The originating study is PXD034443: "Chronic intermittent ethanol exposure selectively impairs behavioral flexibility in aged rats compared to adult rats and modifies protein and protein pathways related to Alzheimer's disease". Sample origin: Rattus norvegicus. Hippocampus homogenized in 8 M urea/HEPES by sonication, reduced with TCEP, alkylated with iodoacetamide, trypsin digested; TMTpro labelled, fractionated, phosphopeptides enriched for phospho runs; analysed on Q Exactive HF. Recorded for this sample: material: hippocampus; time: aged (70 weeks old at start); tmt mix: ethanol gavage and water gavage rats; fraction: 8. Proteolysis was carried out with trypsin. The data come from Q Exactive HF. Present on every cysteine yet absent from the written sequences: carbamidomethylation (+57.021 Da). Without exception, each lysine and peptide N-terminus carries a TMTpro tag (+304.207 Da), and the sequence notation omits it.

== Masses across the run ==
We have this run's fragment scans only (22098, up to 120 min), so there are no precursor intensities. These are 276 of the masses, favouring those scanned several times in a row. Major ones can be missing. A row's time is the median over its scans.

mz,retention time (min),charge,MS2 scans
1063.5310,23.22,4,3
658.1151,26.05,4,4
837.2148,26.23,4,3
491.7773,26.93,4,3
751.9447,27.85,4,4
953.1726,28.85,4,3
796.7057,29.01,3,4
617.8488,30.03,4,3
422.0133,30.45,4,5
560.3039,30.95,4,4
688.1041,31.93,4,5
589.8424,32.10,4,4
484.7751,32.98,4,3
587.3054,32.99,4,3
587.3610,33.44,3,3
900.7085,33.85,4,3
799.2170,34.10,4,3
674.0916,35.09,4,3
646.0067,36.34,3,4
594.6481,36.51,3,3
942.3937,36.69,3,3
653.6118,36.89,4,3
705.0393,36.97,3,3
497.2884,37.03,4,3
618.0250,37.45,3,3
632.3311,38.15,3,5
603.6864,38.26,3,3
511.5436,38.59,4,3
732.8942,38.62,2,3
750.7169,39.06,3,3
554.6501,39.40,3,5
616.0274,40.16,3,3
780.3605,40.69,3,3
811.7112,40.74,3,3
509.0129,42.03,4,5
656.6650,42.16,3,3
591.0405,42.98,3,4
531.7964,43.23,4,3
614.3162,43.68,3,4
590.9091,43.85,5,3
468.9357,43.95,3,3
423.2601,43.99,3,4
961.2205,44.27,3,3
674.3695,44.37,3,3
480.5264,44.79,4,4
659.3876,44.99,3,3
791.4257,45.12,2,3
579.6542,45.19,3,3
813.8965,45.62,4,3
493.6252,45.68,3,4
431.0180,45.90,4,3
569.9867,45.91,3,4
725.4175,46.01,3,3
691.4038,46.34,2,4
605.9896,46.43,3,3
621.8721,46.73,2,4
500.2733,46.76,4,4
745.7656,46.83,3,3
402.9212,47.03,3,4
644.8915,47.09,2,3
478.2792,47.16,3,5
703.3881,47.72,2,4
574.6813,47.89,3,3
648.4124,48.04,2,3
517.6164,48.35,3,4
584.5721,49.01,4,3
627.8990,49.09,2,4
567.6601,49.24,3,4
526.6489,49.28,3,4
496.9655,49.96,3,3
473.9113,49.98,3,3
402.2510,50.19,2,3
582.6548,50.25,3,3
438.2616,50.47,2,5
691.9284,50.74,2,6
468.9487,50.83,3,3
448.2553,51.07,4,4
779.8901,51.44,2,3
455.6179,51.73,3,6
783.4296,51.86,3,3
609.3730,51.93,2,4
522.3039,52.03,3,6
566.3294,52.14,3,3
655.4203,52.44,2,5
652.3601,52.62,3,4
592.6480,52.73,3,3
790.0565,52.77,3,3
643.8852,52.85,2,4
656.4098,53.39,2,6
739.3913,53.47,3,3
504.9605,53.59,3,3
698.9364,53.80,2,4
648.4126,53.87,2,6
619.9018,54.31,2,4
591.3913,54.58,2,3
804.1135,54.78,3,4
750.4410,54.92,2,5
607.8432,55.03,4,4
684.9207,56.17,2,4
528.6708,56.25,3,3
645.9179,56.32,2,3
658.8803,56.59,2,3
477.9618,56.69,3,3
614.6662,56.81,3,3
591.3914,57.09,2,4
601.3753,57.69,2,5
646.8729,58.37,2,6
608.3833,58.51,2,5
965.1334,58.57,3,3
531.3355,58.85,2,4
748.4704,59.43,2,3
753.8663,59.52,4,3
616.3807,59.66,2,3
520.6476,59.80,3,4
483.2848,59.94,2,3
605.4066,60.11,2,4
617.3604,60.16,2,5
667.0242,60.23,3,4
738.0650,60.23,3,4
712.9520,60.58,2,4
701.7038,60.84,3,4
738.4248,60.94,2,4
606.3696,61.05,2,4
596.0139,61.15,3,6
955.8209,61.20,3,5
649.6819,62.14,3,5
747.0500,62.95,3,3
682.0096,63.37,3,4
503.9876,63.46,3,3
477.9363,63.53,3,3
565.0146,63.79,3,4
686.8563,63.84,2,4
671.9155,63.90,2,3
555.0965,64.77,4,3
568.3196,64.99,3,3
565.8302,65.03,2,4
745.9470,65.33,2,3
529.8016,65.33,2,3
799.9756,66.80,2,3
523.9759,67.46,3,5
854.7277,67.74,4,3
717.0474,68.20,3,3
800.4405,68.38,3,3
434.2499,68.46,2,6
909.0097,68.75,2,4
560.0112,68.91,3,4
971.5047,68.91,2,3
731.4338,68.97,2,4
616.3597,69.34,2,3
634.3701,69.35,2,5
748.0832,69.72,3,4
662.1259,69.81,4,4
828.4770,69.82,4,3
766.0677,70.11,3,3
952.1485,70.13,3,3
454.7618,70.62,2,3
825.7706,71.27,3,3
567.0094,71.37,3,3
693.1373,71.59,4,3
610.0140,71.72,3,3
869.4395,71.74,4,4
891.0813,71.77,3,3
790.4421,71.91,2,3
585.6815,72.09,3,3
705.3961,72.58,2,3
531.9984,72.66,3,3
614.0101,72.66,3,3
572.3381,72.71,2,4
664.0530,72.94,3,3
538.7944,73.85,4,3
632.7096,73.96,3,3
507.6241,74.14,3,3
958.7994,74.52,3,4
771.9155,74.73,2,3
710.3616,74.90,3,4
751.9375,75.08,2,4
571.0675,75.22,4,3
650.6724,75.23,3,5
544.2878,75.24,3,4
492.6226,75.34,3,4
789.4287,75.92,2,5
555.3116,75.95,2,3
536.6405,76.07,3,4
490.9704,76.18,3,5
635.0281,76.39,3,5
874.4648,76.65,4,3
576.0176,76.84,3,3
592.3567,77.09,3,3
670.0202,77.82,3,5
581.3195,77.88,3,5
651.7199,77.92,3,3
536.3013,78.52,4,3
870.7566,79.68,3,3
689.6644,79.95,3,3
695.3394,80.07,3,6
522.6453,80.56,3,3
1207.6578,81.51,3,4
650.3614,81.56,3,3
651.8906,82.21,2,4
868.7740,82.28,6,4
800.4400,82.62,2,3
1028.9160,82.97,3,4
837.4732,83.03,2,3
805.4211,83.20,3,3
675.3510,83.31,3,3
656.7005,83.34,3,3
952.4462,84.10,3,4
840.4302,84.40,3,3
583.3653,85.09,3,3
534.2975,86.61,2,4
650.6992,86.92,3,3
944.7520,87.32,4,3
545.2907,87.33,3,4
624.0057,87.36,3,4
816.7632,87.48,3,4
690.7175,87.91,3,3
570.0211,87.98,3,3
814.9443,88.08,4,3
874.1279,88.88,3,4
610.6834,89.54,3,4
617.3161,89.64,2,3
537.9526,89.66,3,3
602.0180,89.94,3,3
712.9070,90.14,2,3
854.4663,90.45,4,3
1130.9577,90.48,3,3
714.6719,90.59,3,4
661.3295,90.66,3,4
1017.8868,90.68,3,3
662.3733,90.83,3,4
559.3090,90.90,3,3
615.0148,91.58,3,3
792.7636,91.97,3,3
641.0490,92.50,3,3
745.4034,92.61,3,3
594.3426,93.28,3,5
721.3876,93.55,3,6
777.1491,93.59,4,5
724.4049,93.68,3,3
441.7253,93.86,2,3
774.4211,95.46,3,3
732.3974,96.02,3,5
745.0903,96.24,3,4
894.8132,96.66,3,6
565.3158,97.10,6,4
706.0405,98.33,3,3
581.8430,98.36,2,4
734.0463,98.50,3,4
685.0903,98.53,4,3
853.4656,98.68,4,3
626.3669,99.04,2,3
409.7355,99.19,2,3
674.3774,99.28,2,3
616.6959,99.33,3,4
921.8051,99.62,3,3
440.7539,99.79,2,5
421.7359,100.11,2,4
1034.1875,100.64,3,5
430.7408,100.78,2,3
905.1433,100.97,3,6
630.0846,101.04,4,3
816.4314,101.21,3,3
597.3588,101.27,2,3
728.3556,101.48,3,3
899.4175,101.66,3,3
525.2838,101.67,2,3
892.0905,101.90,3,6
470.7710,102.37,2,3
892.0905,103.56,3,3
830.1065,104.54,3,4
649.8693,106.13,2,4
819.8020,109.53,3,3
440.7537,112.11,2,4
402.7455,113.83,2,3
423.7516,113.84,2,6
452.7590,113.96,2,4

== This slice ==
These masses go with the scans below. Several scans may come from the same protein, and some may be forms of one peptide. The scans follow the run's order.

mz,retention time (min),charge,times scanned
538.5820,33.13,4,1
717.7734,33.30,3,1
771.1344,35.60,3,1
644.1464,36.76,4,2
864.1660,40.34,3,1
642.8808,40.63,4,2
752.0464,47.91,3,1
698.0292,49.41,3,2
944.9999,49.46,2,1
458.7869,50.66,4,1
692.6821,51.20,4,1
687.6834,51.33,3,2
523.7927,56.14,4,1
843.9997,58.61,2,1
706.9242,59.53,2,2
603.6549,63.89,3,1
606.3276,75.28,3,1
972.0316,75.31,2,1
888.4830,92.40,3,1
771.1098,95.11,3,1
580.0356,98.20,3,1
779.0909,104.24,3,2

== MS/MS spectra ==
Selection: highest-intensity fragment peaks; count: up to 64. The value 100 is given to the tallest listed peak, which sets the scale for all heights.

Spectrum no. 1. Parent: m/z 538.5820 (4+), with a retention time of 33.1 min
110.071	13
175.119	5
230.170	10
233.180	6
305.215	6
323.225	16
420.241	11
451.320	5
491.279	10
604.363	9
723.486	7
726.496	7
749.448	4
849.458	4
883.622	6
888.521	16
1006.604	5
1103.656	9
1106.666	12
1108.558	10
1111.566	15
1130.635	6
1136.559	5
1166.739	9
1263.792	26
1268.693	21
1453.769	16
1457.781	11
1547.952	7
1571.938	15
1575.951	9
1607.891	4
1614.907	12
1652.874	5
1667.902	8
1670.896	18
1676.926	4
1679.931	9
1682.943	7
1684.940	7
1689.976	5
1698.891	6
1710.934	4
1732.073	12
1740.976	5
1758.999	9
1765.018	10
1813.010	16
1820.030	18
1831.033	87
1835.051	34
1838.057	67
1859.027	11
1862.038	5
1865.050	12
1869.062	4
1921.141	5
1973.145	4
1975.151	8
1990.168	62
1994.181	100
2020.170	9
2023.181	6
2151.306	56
Identified fragments:
451.32  y1
883.62  y2
1166.74  y5
1263.79  y6
1547.95  y9
1732.07  y11
420.24  b1
491.28  b2
604.36  b3
888.52  b6
1268.69  b10
2151.31  parent
305.22  whole tag
Possible identities:
- DAIAGRPPADKK - 90%
From: Atlastin-3 (Atl3, Q0ZHH6)

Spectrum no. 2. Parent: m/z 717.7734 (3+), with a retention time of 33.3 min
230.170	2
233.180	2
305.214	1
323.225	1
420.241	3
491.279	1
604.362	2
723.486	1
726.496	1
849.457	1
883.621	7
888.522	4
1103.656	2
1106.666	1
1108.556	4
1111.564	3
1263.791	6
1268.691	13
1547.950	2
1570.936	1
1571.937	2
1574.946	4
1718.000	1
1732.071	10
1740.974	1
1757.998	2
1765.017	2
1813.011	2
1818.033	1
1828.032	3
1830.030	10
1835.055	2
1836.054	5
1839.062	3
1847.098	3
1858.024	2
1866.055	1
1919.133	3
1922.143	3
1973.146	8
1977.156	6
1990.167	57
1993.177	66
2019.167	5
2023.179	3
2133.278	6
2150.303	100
The same neutral mass as scan 1, in a different charge state and at about the same time. Recurring here: that scan's b2, b3, b6, b10, y2, y6, y9 and y11.
Identified fragments:
883.62  y2
1263.79  y6
1547.95  y9
1732.07  y11
420.24  b1
491.28  b2
604.36  b3
888.52  b6
1268.69  b10
305.21  whole tag
Possible identities:
- DAIAGRPPADKK - 90%
From: Atlastin-3 (Atl3, Q0ZHH6)

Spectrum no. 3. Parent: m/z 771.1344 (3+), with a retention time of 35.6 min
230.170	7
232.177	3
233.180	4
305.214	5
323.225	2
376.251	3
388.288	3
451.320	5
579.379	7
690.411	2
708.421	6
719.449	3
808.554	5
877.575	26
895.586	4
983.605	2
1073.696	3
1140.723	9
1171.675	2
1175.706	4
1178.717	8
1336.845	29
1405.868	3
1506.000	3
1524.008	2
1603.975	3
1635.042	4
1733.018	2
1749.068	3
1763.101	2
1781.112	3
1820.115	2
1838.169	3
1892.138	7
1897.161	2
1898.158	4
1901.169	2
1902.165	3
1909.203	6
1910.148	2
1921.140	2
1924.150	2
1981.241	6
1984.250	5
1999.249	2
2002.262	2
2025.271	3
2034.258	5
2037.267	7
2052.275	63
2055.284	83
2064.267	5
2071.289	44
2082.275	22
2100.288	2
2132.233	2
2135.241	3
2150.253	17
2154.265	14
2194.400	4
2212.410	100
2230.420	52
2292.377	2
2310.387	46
Identified fragments:
451.32  y1
579.38  y3
708.42  y4
1140.72  y5
1336.85  y7
376.25  b1
808.55  b2
1171.68  b5
1603.98  b6
1733.02  b7
690.41  y4-H2O
1405.87  y8-H3PO4
1838.17  y9-H3PO4
877.58  b3-H3PO4
1073.70  b5-H3PO4
1506.00  b6-H3PO4
1635.04  b7-H3PO4
1763.10  b9-H3PO4
305.21  whole tag
Possible identities:
- AKS(ph)PVKEGAK - 99%
From: Neurofilament heavy polypeptide (Nefh, P16884)

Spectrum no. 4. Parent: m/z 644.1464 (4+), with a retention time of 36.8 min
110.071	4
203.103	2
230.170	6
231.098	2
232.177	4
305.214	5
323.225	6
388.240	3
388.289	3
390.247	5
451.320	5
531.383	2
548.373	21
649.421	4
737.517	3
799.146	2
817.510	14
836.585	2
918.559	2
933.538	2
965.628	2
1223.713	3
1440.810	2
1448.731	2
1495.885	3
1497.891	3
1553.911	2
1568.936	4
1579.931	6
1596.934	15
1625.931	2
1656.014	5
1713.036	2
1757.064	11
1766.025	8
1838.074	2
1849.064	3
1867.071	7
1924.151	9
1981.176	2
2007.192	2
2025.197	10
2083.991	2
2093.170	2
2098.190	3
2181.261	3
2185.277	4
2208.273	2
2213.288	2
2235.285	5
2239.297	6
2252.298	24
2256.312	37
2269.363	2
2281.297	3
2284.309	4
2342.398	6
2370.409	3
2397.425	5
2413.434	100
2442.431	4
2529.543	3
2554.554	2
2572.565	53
Identified fragments:
451.32  y1
548.37  y2
649.42  y3
817.51  y5
918.56  y6
737.52  b1
836.59  b2
965.63  b3
1223.71  b5
1656.01  b6
1757.06  b7
305.21  whole tag
Possible identities:
- KVEEEKTPATPK - 99%
From: Neurofilament heavy polypeptide (Nefh, P16884)

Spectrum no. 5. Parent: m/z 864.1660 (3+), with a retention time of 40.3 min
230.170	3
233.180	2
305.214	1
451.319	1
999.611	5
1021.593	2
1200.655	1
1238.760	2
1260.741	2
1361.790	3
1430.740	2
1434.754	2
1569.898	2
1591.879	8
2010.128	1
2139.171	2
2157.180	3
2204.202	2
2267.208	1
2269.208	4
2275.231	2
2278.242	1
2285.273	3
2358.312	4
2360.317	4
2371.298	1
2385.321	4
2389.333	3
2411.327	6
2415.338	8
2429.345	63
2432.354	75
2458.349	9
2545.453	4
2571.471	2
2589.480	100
Identified fragments:
451.32  y1
1238.76  y5
1591.88  y8
999.61  b3
305.21  whole tag
Possible identities:
- FKDTETPKEEK with a sodium ion in place of a proton (+21.982 Da); the site is not settled - 40%
- something else - 60%
From: Brevican core protein (Bcan, A6J642), if the peptide is right

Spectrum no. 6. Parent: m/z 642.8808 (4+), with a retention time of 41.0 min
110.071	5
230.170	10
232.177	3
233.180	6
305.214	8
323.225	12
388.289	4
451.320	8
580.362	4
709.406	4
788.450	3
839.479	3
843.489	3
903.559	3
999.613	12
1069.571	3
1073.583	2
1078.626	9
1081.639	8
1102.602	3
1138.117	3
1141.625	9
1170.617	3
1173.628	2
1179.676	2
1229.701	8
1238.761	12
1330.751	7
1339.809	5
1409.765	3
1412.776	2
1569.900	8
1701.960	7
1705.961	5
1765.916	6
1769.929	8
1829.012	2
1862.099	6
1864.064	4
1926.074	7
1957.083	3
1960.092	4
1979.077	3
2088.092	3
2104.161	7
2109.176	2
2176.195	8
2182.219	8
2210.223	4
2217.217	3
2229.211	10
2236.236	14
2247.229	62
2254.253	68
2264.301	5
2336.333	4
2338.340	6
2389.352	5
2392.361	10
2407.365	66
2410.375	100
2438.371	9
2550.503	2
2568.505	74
Identified fragments:
451.32  y1
580.36  y2
709.41  y3
1238.76  y5
1339.81  y6
1569.90  y8
999.61  b3
1229.70  b5
1330.75  b6
2568.51  parent
305.21  whole tag
Possible identities:
- FKDTETPKEEK - 90%
From: Brevican core protein (Bcan, A6J642)

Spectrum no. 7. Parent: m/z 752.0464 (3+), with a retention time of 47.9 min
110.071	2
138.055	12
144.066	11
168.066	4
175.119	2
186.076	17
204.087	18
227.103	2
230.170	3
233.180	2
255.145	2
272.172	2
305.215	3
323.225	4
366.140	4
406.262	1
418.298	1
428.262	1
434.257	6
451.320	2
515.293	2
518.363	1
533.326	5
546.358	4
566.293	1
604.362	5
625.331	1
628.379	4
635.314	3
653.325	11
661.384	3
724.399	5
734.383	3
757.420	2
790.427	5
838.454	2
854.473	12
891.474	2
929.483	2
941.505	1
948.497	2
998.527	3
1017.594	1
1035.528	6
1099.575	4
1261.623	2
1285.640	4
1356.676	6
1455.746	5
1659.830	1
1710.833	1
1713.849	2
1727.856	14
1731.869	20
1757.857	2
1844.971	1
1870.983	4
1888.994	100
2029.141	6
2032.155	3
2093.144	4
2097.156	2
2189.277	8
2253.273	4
Identified fragments:
175.12  y1
272.17  y2
428.26  y4
515.29  y5
628.38  y6
757.42  y7
854.47  y8
941.51  y9
998.53  y10
1099.58  y11
1285.64  y13
1356.68  y14
1455.75  y15
434.26  b1
533.33  b2
604.36  b3
661.38  b4
790.43  b5
891.47  b6
948.50  b7
1035.53  b8
1261.62  b10
255.15  y2-NH3
406.26  a1
138.06  oxonium HexNAc fragment
144.07  oxonium HexNAc fragment
168.07  oxonium HexNAc-2H2O
186.08  oxonium HexNAc-H2O
204.09  oxonium HexNAc
366.14  oxonium HexHexNAc
1888.99  Y0
227.10  internal-PE
305.22  whole tag
Possible identities:
- EVAGETGSPELSGVPR with O-linked sugar of composition HexNAc1Hex1 (+365.132 Da) (unlocalised) - 90%
From: Brevican core protein (Bcan, A6J642)

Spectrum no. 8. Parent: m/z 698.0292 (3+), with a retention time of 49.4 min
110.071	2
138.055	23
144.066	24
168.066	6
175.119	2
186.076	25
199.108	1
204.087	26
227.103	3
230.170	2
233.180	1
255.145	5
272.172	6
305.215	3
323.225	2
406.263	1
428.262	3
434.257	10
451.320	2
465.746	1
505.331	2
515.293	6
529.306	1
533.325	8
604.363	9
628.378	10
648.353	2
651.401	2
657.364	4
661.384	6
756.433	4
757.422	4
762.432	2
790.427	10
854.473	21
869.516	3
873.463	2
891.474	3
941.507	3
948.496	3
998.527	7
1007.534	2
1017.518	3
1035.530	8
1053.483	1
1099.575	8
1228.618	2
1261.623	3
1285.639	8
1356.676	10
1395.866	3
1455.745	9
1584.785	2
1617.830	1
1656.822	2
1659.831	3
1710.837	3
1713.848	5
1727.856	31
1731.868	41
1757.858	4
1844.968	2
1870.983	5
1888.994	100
Identified fragments:
175.12  y1
272.17  y2
428.26  y4
515.29  y5
628.38  y6
757.42  y7
854.47  y8
941.51  y9
998.53  y10
1099.58  y11
1228.62  y12
1285.64  y13
1356.68  y14
1455.75  y15
434.26  b1
533.33  b2
604.36  b3
661.38  b4
790.43  b5
891.47  b6
948.50  b7
1035.53  b8
1261.62  b10
1617.83  b14
255.15  y2-NH3
873.46  b6-H2O
1017.52  b8-H2O
406.26  a1
505.33  a2
762.43  a5
1007.53  a8
138.06  oxonium HexNAc fragment
144.07  oxonium HexNAc fragment
168.07  oxonium HexNAc-2H2O
186.08  oxonium HexNAc-H2O
204.09  oxonium HexNAc
1888.99  Y0
199.11  internal-PE-CO
227.10  internal-PE
305.22  whole tag
Possible identities:
- EVAGETGSPELSGVPR, carrying O-linked sugar of composition HexNAc1 (+203.079 Da) at an undetermined site - 90%
From: Brevican core protein (Bcan, A6J642)

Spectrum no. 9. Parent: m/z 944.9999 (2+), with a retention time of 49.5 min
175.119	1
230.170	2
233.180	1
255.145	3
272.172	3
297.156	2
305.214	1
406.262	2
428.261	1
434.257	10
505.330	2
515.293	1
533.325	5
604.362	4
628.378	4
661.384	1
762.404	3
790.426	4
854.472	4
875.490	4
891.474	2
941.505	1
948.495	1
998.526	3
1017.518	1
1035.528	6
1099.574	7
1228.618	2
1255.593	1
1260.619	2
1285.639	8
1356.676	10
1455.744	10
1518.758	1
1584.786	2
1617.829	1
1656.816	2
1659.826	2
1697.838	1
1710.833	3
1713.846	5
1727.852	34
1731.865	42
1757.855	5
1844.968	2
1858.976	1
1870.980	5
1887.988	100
Identified fragments:
175.12  y1
272.17  y2
428.26  y4
515.29  y5
628.38  y6
854.47  y8
941.51  y9
998.53  y10
1099.57  y11
1228.62  y12
1285.64  y13
1356.68  y14
1455.74  y15
434.26  b1
533.33  b2
604.36  b3
661.38  b4
790.43  b5
891.47  b6
948.50  b7
1035.53  b8
1518.76  b13
1617.83  b14
255.15  y2-NH3
1017.52  b8-H2O
406.26  a1
505.33  a2
305.21  whole tag
Possible identities:
- EVAGETGSPELSGVPR - 99%
From: Brevican core protein (Bcan, A6J642)

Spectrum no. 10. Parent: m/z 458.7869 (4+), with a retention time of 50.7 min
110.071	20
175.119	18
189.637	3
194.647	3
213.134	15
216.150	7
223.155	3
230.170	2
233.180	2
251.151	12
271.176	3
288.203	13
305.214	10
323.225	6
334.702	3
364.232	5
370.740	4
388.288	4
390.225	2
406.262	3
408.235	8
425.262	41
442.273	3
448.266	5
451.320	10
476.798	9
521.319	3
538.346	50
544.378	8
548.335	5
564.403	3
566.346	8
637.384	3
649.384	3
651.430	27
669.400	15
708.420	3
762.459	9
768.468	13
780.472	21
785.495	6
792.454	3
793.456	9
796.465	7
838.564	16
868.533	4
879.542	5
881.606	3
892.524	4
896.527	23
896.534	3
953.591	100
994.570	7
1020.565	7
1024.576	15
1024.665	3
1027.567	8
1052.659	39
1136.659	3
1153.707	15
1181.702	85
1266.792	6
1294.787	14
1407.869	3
Identified fragments:
175.12  y1
288.20  y2
425.26  y3
213.13  y3^2
538.35  y4
651.43  y5
780.47  y6
879.54  y7
994.57  y8
406.26  b1
838.56  b2
953.59  b3
1052.66  b4
1181.70  b5
1294.79  b6
1407.87  b7
271.18  y2-NH3
408.24  y3-NH3
521.32  y4-NH3
762.46  y6-H2O
1024.67  a4
1153.71  a5
1266.79  a6
223.16  internal-LH-CO
251.15  internal-LH
364.23  internal-ILH
548.34  internal-KD
110.07  Imm-H
305.21  whole tag
Possible identities:
- TKDVEILHLR - 99%
From: Cytospin-A (Specc1l, Q2KN99)

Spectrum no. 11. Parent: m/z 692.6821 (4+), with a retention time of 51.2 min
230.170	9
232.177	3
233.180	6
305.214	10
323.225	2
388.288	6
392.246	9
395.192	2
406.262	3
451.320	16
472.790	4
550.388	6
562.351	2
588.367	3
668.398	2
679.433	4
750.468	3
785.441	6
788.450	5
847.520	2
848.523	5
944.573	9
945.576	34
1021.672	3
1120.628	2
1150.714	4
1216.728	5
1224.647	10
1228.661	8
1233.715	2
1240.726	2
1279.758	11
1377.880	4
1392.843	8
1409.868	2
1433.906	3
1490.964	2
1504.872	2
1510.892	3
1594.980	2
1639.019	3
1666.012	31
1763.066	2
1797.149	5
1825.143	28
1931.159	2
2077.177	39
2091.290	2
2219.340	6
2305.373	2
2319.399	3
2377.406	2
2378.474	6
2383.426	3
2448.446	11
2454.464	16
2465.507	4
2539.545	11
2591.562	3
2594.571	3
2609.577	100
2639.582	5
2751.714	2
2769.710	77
Identified fragments:
451.32  y1
550.39  y2
679.43  y3
750.47  y4
847.52  y5
944.57  y6
472.79  y6^2
392.25  b1
588.37  b3
305.21  whole tag
Possible identities:
- SPVKEEIKPPAEVK - 90%
From: Neurofilament heavy polypeptide (Nefh, P16884)

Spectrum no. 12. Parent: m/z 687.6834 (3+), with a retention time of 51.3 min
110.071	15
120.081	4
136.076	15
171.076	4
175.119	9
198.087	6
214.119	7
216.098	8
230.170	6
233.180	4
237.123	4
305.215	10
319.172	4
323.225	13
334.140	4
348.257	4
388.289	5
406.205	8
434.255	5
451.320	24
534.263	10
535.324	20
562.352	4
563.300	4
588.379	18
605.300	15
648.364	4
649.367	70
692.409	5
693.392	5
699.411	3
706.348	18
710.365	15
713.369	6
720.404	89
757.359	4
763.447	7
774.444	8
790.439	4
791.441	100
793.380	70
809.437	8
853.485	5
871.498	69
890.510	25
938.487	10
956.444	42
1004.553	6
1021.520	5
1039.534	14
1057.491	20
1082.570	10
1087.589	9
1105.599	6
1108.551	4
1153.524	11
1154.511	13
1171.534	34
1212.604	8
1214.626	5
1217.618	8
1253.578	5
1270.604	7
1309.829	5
Identified fragments:
175.12  y1
319.17  y3
406.21  y4
534.26  y5
605.30  y6
706.35  y7
793.38  y8
956.44  y9
1057.49  y10
1171.53  y11
1270.60  y12
535.32  b2
649.37  b3
720.40  b4
791.44  b5
890.51  b6
1004.55  b7
1105.60  b8
1153.52  y11-H2O
1154.51  y11-NH3
1253.58  y12-NH3
1087.59  b8-H2O
692.41  a4
763.45  a5
198.09  internal-NT-H2O
214.12  internal-VN
216.10  internal-NT
136.08  Imm-Y
305.22  whole tag
Possible identities:
- MVNAAVNTYSTAQSGSR - 99%
From: Neuronal tyrosine-phosphorylated phosphoinositide-3-kinase adaptor 2 (Nyap2, A0A8I5ZK71)

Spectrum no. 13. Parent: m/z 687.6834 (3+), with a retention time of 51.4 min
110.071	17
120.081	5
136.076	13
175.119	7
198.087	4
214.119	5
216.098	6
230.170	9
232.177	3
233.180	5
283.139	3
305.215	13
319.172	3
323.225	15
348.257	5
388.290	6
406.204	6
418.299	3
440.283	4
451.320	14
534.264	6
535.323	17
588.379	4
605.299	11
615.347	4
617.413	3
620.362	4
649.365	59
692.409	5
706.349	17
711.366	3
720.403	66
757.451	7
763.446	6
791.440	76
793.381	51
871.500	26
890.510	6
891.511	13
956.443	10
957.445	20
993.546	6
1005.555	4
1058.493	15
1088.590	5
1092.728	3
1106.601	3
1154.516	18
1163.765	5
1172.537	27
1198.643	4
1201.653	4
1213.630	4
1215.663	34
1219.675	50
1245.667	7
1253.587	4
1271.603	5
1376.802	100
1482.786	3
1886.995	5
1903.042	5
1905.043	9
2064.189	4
The same precursor as scan 12 and at about the same time. Recurring here: scan 12's y1, y3, y4, y5, y6, y7, y8 and y9.
Identified fragments:
175.12  y1
319.17  y3
406.20  y4
534.26  y5
605.30  y6
706.35  y7
793.38  y8
956.44  y9
535.32  b2
649.37  b3
720.40  b4
791.44  b5
890.51  b6
1154.52  y11-NH3
1253.59  y12-NH3
692.41  a4
763.45  a5
198.09  internal-NT-H2O
214.12  internal-VN
216.10  internal-NT
136.08  Imm-Y
305.22  whole tag
Possible identities:
- MVNAAVNTYSTAQSGSR - 99%
From: Neuronal tyrosine-phosphorylated phosphoinositide-3-kinase adaptor 2 (Nyap2, A0A8I5ZK71)

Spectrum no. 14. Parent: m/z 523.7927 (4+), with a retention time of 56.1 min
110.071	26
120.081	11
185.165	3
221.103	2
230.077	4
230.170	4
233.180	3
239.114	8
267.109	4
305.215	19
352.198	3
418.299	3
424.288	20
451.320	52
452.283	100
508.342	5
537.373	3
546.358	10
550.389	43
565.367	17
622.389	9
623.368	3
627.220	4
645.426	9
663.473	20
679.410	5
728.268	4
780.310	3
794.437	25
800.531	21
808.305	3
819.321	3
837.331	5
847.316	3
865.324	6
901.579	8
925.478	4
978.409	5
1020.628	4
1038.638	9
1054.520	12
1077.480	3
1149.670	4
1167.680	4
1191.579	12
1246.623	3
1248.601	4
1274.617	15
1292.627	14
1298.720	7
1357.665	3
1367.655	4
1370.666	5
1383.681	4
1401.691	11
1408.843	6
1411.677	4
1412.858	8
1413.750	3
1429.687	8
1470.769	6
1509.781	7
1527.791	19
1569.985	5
Identified fragments:
451.32  y1
550.39  y2
663.47  y3
800.53  y4
901.58  y5
1038.64  y6
1167.68  y7
1298.72  y8
1413.75  y9
1470.77  y10
1527.79  y11
452.28  b1
565.37  b2
622.39  b3
679.41  b4
794.44  b5
925.48  b6
1054.52  b7
1191.58  b8
1292.63  b9
1429.69  b10
1020.63  y6-H2O
1149.67  y7-H2O
1509.78  y11-H2O
1274.62  b9-H2O
1411.68  b10-H2O
424.29  a1
537.37  a2
1401.69  a10
221.10  internal-HT-H2O
230.08  internal-GGD
239.11  internal-HT
267.11  internal-EH
352.20  internal-THL
110.07  Imm-H
120.08  Imm-F
305.22  whole tag
Possible identities:
- FLGGDMEHTHLVK - 99%
From: Protein Red (Ik, Q66HG8)

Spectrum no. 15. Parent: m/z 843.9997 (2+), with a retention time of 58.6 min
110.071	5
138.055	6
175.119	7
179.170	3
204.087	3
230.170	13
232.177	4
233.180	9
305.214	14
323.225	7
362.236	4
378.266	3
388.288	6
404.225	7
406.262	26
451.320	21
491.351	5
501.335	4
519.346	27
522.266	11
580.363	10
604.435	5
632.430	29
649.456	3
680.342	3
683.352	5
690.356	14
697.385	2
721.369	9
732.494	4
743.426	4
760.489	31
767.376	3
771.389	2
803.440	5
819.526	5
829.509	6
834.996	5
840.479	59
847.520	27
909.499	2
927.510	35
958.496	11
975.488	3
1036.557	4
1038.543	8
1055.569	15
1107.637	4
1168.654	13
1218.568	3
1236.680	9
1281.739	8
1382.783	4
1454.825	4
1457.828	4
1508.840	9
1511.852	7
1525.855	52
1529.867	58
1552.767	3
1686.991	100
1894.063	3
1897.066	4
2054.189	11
Identified fragments:
451.32  y1
580.36  y2
743.43  y3
840.48  y4
927.51  y5
1055.57  y6
1168.65  y7
1281.74  y8
406.26  b1
519.35  b2
632.43  b3
760.49  b4
847.52  b5
1107.64  b7
1236.68  b8
909.50  y5-H2O
1038.54  y6-NH3
501.34  b2-H2O
829.51  b5-H2O
378.27  a1
491.35  a2
604.44  a3
732.49  a4
819.53  a5
835.00  parent-H2O^2
1686.99  parent
305.21  whole tag
Possible identities:
- TIIQSPYEK - 99%
From: Beta-1-syntrophin (Sntb1, A6HRH8)

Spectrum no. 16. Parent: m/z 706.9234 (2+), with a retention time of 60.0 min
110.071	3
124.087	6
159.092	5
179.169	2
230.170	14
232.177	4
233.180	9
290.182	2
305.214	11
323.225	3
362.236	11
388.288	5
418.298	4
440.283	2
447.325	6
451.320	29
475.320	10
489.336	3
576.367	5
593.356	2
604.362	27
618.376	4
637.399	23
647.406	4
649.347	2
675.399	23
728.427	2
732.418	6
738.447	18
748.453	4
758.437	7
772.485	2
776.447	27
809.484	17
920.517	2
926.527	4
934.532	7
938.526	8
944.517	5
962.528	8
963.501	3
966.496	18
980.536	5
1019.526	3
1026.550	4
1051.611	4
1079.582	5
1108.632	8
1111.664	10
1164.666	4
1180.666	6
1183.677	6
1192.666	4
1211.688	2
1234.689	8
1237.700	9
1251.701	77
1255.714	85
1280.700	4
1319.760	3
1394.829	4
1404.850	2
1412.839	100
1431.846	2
Identified fragments:
451.32  y1
637.40  y2
738.45  y3
809.48  y4
938.53  y5
1051.61  y6
362.24  b1
475.32  b2
604.36  b3
675.40  b4
776.45  b5
962.53  b6
920.52  y5-H2O
758.44  b5-H2O
944.52  b6-H2O
447.33  a2
576.37  a3
647.41  a4
748.45  a5
934.53  a6
1412.84  parent
159.09  Imm-W
305.21  whole tag
Possible identities:
- GLEATWK - 99%
From: Lysosome-associated membrane glycoprotein 5 (Lamp5, Q5PPI4)

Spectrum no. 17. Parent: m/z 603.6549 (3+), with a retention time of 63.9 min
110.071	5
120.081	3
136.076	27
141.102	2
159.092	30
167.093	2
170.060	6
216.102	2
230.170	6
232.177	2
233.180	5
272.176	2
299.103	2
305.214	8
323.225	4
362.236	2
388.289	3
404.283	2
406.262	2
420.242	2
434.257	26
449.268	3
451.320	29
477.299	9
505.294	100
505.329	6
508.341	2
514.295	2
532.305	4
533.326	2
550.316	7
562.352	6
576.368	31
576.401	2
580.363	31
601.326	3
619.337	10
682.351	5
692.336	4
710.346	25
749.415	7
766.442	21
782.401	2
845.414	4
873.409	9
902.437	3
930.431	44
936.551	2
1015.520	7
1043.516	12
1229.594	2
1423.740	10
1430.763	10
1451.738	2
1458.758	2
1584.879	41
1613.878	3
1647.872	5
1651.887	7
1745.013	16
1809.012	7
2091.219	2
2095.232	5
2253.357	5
Identified fragments:
451.32  y1
580.36  y2
766.44  y3
936.55  y5
362.24  b1
449.27  b2
550.32  b3
710.35  b4
873.41  b5
930.43  b6
1043.52  b7
1229.59  b8
562.35  y2-H2O
749.42  y3-NH3
532.31  b3-H2O
692.34  b4-H2O
682.35  a4
845.41  a5
902.44  a6
1015.52  a7
136.08  Imm-Y
159.09  Imm-W
305.21  whole tag
Possible identities:
- GSTCYGLWEK - 99%
From: receptor protein serine/threonine kinase (Bmpr2, F1LQC5)

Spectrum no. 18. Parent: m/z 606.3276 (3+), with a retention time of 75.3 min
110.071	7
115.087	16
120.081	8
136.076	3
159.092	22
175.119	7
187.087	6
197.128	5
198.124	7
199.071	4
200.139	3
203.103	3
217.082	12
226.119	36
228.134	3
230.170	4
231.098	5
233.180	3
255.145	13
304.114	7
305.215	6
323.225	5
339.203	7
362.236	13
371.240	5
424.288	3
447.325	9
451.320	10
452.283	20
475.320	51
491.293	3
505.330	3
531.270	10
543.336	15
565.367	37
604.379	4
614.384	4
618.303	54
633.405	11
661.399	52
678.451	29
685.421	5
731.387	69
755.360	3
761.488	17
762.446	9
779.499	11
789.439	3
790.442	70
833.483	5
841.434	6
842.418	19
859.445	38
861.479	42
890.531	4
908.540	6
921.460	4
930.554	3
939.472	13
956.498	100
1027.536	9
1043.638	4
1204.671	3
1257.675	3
Identified fragments:
175.12  y1
371.24  y3
531.27  y4
618.30  y5
731.39  y6
859.45  y7
956.50  y8
1027.54  y9
362.24  b1
475.32  b2
661.40  b3
790.44  b4
861.48  b5
255.15  y2-NH3
841.43  y7-H2O
842.42  y7-NH3
939.47  y8-NH3
447.33  a2
633.41  a3
762.45  a4
833.48  a5
197.13  internal-VP
198.12  internal-PQ-CO
226.12  internal-PQ
339.20  internal-PQI
159.09  Imm-W
305.22  whole tag
Possible identities:
- GLWEAPQISCVPR - 99%
From: Brevican core protein (Bcan, A6J642)

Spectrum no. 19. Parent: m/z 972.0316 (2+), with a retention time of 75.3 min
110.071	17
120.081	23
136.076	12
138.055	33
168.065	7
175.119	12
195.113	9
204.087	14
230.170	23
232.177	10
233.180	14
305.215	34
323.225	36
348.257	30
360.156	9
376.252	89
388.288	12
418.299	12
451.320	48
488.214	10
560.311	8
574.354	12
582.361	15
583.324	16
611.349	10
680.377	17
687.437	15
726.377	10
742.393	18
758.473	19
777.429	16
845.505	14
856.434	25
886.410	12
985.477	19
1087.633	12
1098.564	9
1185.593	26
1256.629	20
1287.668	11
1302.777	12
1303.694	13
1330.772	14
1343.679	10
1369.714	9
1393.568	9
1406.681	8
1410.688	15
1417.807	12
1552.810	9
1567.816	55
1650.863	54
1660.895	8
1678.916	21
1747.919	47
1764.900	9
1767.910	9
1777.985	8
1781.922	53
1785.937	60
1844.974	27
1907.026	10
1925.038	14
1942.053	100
Identified fragments:
451.32  y1
582.36  y2
742.39  y3
856.43  y4
985.48  y5
1098.56  y6
1185.59  y7
1256.63  y8
1369.71  y9
1567.82  y11
376.25  b1
574.35  b3
687.44  b4
758.47  b5
845.51  b6
1087.63  b8
348.26  a1
305.22  whole tag
Possible identities:
- APTLASLENCMK - 99%
From: SEC63 homolog, protein translocation regulator (Sec63, A0A8I5ZYJ9)

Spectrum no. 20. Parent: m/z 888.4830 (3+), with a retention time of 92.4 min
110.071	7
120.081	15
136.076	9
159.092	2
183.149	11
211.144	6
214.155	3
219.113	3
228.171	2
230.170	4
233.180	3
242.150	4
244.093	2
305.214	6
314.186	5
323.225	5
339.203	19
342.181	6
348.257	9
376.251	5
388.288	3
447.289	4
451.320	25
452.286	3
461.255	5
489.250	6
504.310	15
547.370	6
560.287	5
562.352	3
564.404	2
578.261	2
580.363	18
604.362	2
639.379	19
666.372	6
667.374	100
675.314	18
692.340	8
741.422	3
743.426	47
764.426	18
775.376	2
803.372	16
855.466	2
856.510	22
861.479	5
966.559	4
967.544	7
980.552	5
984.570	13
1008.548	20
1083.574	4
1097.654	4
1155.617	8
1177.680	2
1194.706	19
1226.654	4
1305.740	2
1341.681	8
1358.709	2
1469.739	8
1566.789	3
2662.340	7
Identified fragments:
451.32  y1
580.36  y2
743.43  y3
856.51  y4
984.57  y5
1097.65  y6
1194.71  y7
376.25  b1
447.29  b2
504.31  b3
667.37  b4
764.43  b5
861.48  b6
1008.55  b7
1155.62  b8
1226.65  b9
1341.68  b10
1469.74  b11
1566.79  b12
562.35  y2-H2O
966.56  y5-H2O
967.54  y5-NH3
1177.68  y7-NH3
1305.74  y8-NH3
348.26  a1
639.38  a4
980.55  a7
183.15  internal-PI-CO
211.14  internal-PI
214.16  internal-IQ-CO
219.11  internal-FA
242.15  internal-IQ
244.09  internal-DQ
339.20  internal-QPI
342.18  internal-PPF
452.29  internal-PIQI
489.25  internal-PPFF
560.29  internal-PPFFA
578.26  internal-PFFAD
675.31  internal-PPFFAD
120.08  Imm-F
136.08  Imm-Y
305.21  whole tag
Possible identities:
- AAGYPPFFADQPIQIYEK - 99%
From: cAMP-dependent protein kinase catalytic subunit beta (Prkacb, P68182) (or a close relative)

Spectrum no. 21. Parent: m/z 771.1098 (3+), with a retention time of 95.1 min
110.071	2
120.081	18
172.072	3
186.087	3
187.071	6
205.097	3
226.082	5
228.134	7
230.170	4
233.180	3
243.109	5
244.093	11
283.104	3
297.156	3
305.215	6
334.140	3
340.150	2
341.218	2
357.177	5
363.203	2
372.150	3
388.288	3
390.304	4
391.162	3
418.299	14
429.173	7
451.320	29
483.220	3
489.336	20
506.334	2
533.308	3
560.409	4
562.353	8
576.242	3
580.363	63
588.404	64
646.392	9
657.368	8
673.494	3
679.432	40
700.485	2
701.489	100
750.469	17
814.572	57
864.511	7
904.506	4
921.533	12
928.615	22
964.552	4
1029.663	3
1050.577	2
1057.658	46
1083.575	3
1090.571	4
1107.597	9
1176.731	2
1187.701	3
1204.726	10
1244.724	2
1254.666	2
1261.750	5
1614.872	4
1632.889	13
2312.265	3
Identified fragments:
451.32  y1
580.36  y2
679.43  y3
750.47  y4
864.51  y5
921.53  y6
1050.58  y7
1107.60  y8
1254.67  y9
418.30  b1
489.34  b2
588.40  b3
701.49  b4
814.57  b5
928.62  b6
1057.66  b7
1204.73  b8
1261.75  b9
1632.89  b13
562.35  y2-H2O
904.51  y6-NH3
1090.57  y8-NH3
1187.70  b8-NH3
1244.72  b9-NH3
1614.87  b13-H2O
390.30  a1
560.41  a3
673.49  a4
1029.66  a7
1176.73  a8
172.07  internal-GN
186.09  internal-NA
187.07  internal-GE
205.10  internal-FG
226.08  internal-NE-H2O
228.13  internal-LN
243.11  internal-GNA
244.09  internal-NE
334.14  internal-EFG
341.22  internal-ILN
357.18  internal-LNE
372.15  internal-EGNA
391.16  internal-NEF
120.08  Imm-F
305.22  whole tag
Possible identities:
- IAVILNEFGEGNAVEK - 99%
From: COBW domain containing 1, isoform CRA_a (Zng1a, A6I0R1)

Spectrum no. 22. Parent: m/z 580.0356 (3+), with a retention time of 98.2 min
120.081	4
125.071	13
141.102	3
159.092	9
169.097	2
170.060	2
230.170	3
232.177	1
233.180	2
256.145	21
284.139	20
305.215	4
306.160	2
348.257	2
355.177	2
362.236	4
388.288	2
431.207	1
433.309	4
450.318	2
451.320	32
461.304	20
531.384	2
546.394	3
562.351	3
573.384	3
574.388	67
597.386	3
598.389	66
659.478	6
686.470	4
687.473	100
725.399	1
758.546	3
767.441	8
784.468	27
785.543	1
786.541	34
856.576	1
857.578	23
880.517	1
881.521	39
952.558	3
Identified fragments:
451.32  y1
598.39  y2
784.47  y3
881.52  y4
952.56  y5
362.24  b1
461.30  b2
574.39  b3
687.47  b4
786.54  b5
857.58  b6
767.44  y3-NH3
433.31  a2
546.39  a3
659.48  a4
758.55  a5
141.10  internal-AP-CO
169.10  internal-AP
256.15  internal-PW-CO
284.14  internal-PW
355.18  internal-APW
431.21  internal-PWF
120.08  Imm-F
159.09  Imm-W
305.22  whole tag
Possible identities:
- GVLLVAPWFK - 99%
From: Solute carrier family 23 member 2 (Slc23a2, Q9WTW8)

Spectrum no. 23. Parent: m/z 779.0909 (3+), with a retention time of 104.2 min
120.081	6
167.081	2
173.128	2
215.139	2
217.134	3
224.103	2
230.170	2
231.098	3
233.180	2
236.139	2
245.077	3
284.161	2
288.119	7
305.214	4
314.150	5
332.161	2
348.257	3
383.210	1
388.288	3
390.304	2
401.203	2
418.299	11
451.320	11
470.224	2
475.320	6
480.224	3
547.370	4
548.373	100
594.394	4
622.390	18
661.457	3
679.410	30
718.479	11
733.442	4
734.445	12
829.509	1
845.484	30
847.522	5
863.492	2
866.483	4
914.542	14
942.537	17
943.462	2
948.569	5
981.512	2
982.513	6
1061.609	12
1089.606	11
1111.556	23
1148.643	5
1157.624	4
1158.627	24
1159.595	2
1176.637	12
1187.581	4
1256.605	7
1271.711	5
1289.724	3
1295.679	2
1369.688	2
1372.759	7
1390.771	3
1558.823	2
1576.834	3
Identified fragments:
451.32  y1
548.37  y2
661.46  y3
718.48  y4
847.52  y5
948.57  y6
418.30  b1
475.32  b2
622.39  b3
679.41  b4
943.46  b6
1187.58  b8
829.51  y5-H2O
845.48  b6-H3PO4
942.54  b7-H3PO4
1089.61  b8-H3PO4
1176.64  b9-H3PO4
1256.61  b9-H2O
1289.72  b10-H3PO4
1369.69  b10-H2O
1390.77  b11-H3PO4
1576.83  b13-H3PO4
390.30  a1
594.39  a3
1159.60  a8
215.14  internal-LT
231.10  internal-TE
288.12  internal-TEG
314.15  internal-PFS-H2O
332.16  internal-PFS
401.20  internal-LTEG
120.08  Imm-F
305.21  whole tag
Possible identities:
- IGFGPS(ph)PFSLTEGLPK - 95%
From: Neurofilament heavy polypeptide (Nefh, P16884)

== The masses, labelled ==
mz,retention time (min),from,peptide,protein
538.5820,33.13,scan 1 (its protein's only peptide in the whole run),DAIAGRPPADKK,Atl3 (rests on one peptide)
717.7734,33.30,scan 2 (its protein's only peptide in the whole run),DAIAGRPPADKK,Atl3 (rests on one peptide)
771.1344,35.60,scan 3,AKS(ph)PVKEGAK,Nefh
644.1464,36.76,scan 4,KVEEEKTPATPK,Nefh
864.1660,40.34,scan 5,"FKDTETPKEEK and a sodium ion in place of a proton (+21.982 Da), position not fixed by the fragments (only a guess)","Bcan, if the peptide is right"
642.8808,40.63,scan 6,FKDTETPKEEK,Bcan
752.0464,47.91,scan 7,EVAGETGSPELSGVPR with O-linked sugar of composition HexNAc1Hex1 (+365.132 Da); the site is not settled,Bcan
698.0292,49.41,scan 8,"EVAGETGSPELSGVPR plus O-linked sugar of composition HexNAc1 (+203.079 Da), site not determined",Bcan
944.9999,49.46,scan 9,EVAGETGSPELSGVPR,Bcan
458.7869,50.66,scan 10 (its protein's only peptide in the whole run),TKDVEILHLR,Specc1l (rests on one peptide)
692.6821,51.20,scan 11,SPVKEEIKPPAEVK,Nefh
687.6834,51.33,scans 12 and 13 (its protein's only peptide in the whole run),MVNAAVNTYSTAQSGSR,Nyap2 (rests on one peptide)
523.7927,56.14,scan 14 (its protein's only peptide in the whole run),FLGGDMEHTHLVK,Ik (rests on one peptide)
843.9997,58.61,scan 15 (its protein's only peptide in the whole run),TIIQSPYEK,Sntb1 (rests on one peptide)
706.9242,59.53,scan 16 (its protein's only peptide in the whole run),GLEATWK,Lamp5 (rests on one peptide)
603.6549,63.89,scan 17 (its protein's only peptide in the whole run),GSTCYGLWEK,Bmpr2 (rests on one peptide)
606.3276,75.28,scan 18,GLWEAPQISCVPR,Bcan
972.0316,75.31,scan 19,APTLASLENCMK,Sec63
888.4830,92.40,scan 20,AAGYPPFFADQPIQIYEK,Prkacb (or a close relative)
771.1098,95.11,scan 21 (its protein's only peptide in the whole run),IAVILNEFGEGNAVEK,Zng1a (rests on one peptide)
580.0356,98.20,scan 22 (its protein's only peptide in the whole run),GVLLVAPWFK,Slc23a2 (rests on one peptide)
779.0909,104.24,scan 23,IGFGPS(ph)PFSLTEGLPK,Nefh

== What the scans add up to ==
- Scans 3, 4, 11 and 23: 4 peptides of Neurofilament heavy polypeptide (Nefh, P16884). These scans cover residues 409-424, 766-775, 788-801 and 893-904 of its 1072 residues.
- Scans 6, 7, 8, 9 and 18: 3 peptides of Brevican core protein (Bcan, A6J642). These scans cover residues 454-464, 539-554 and 838-850 of its 883 residues. Scan 5 may belong here too.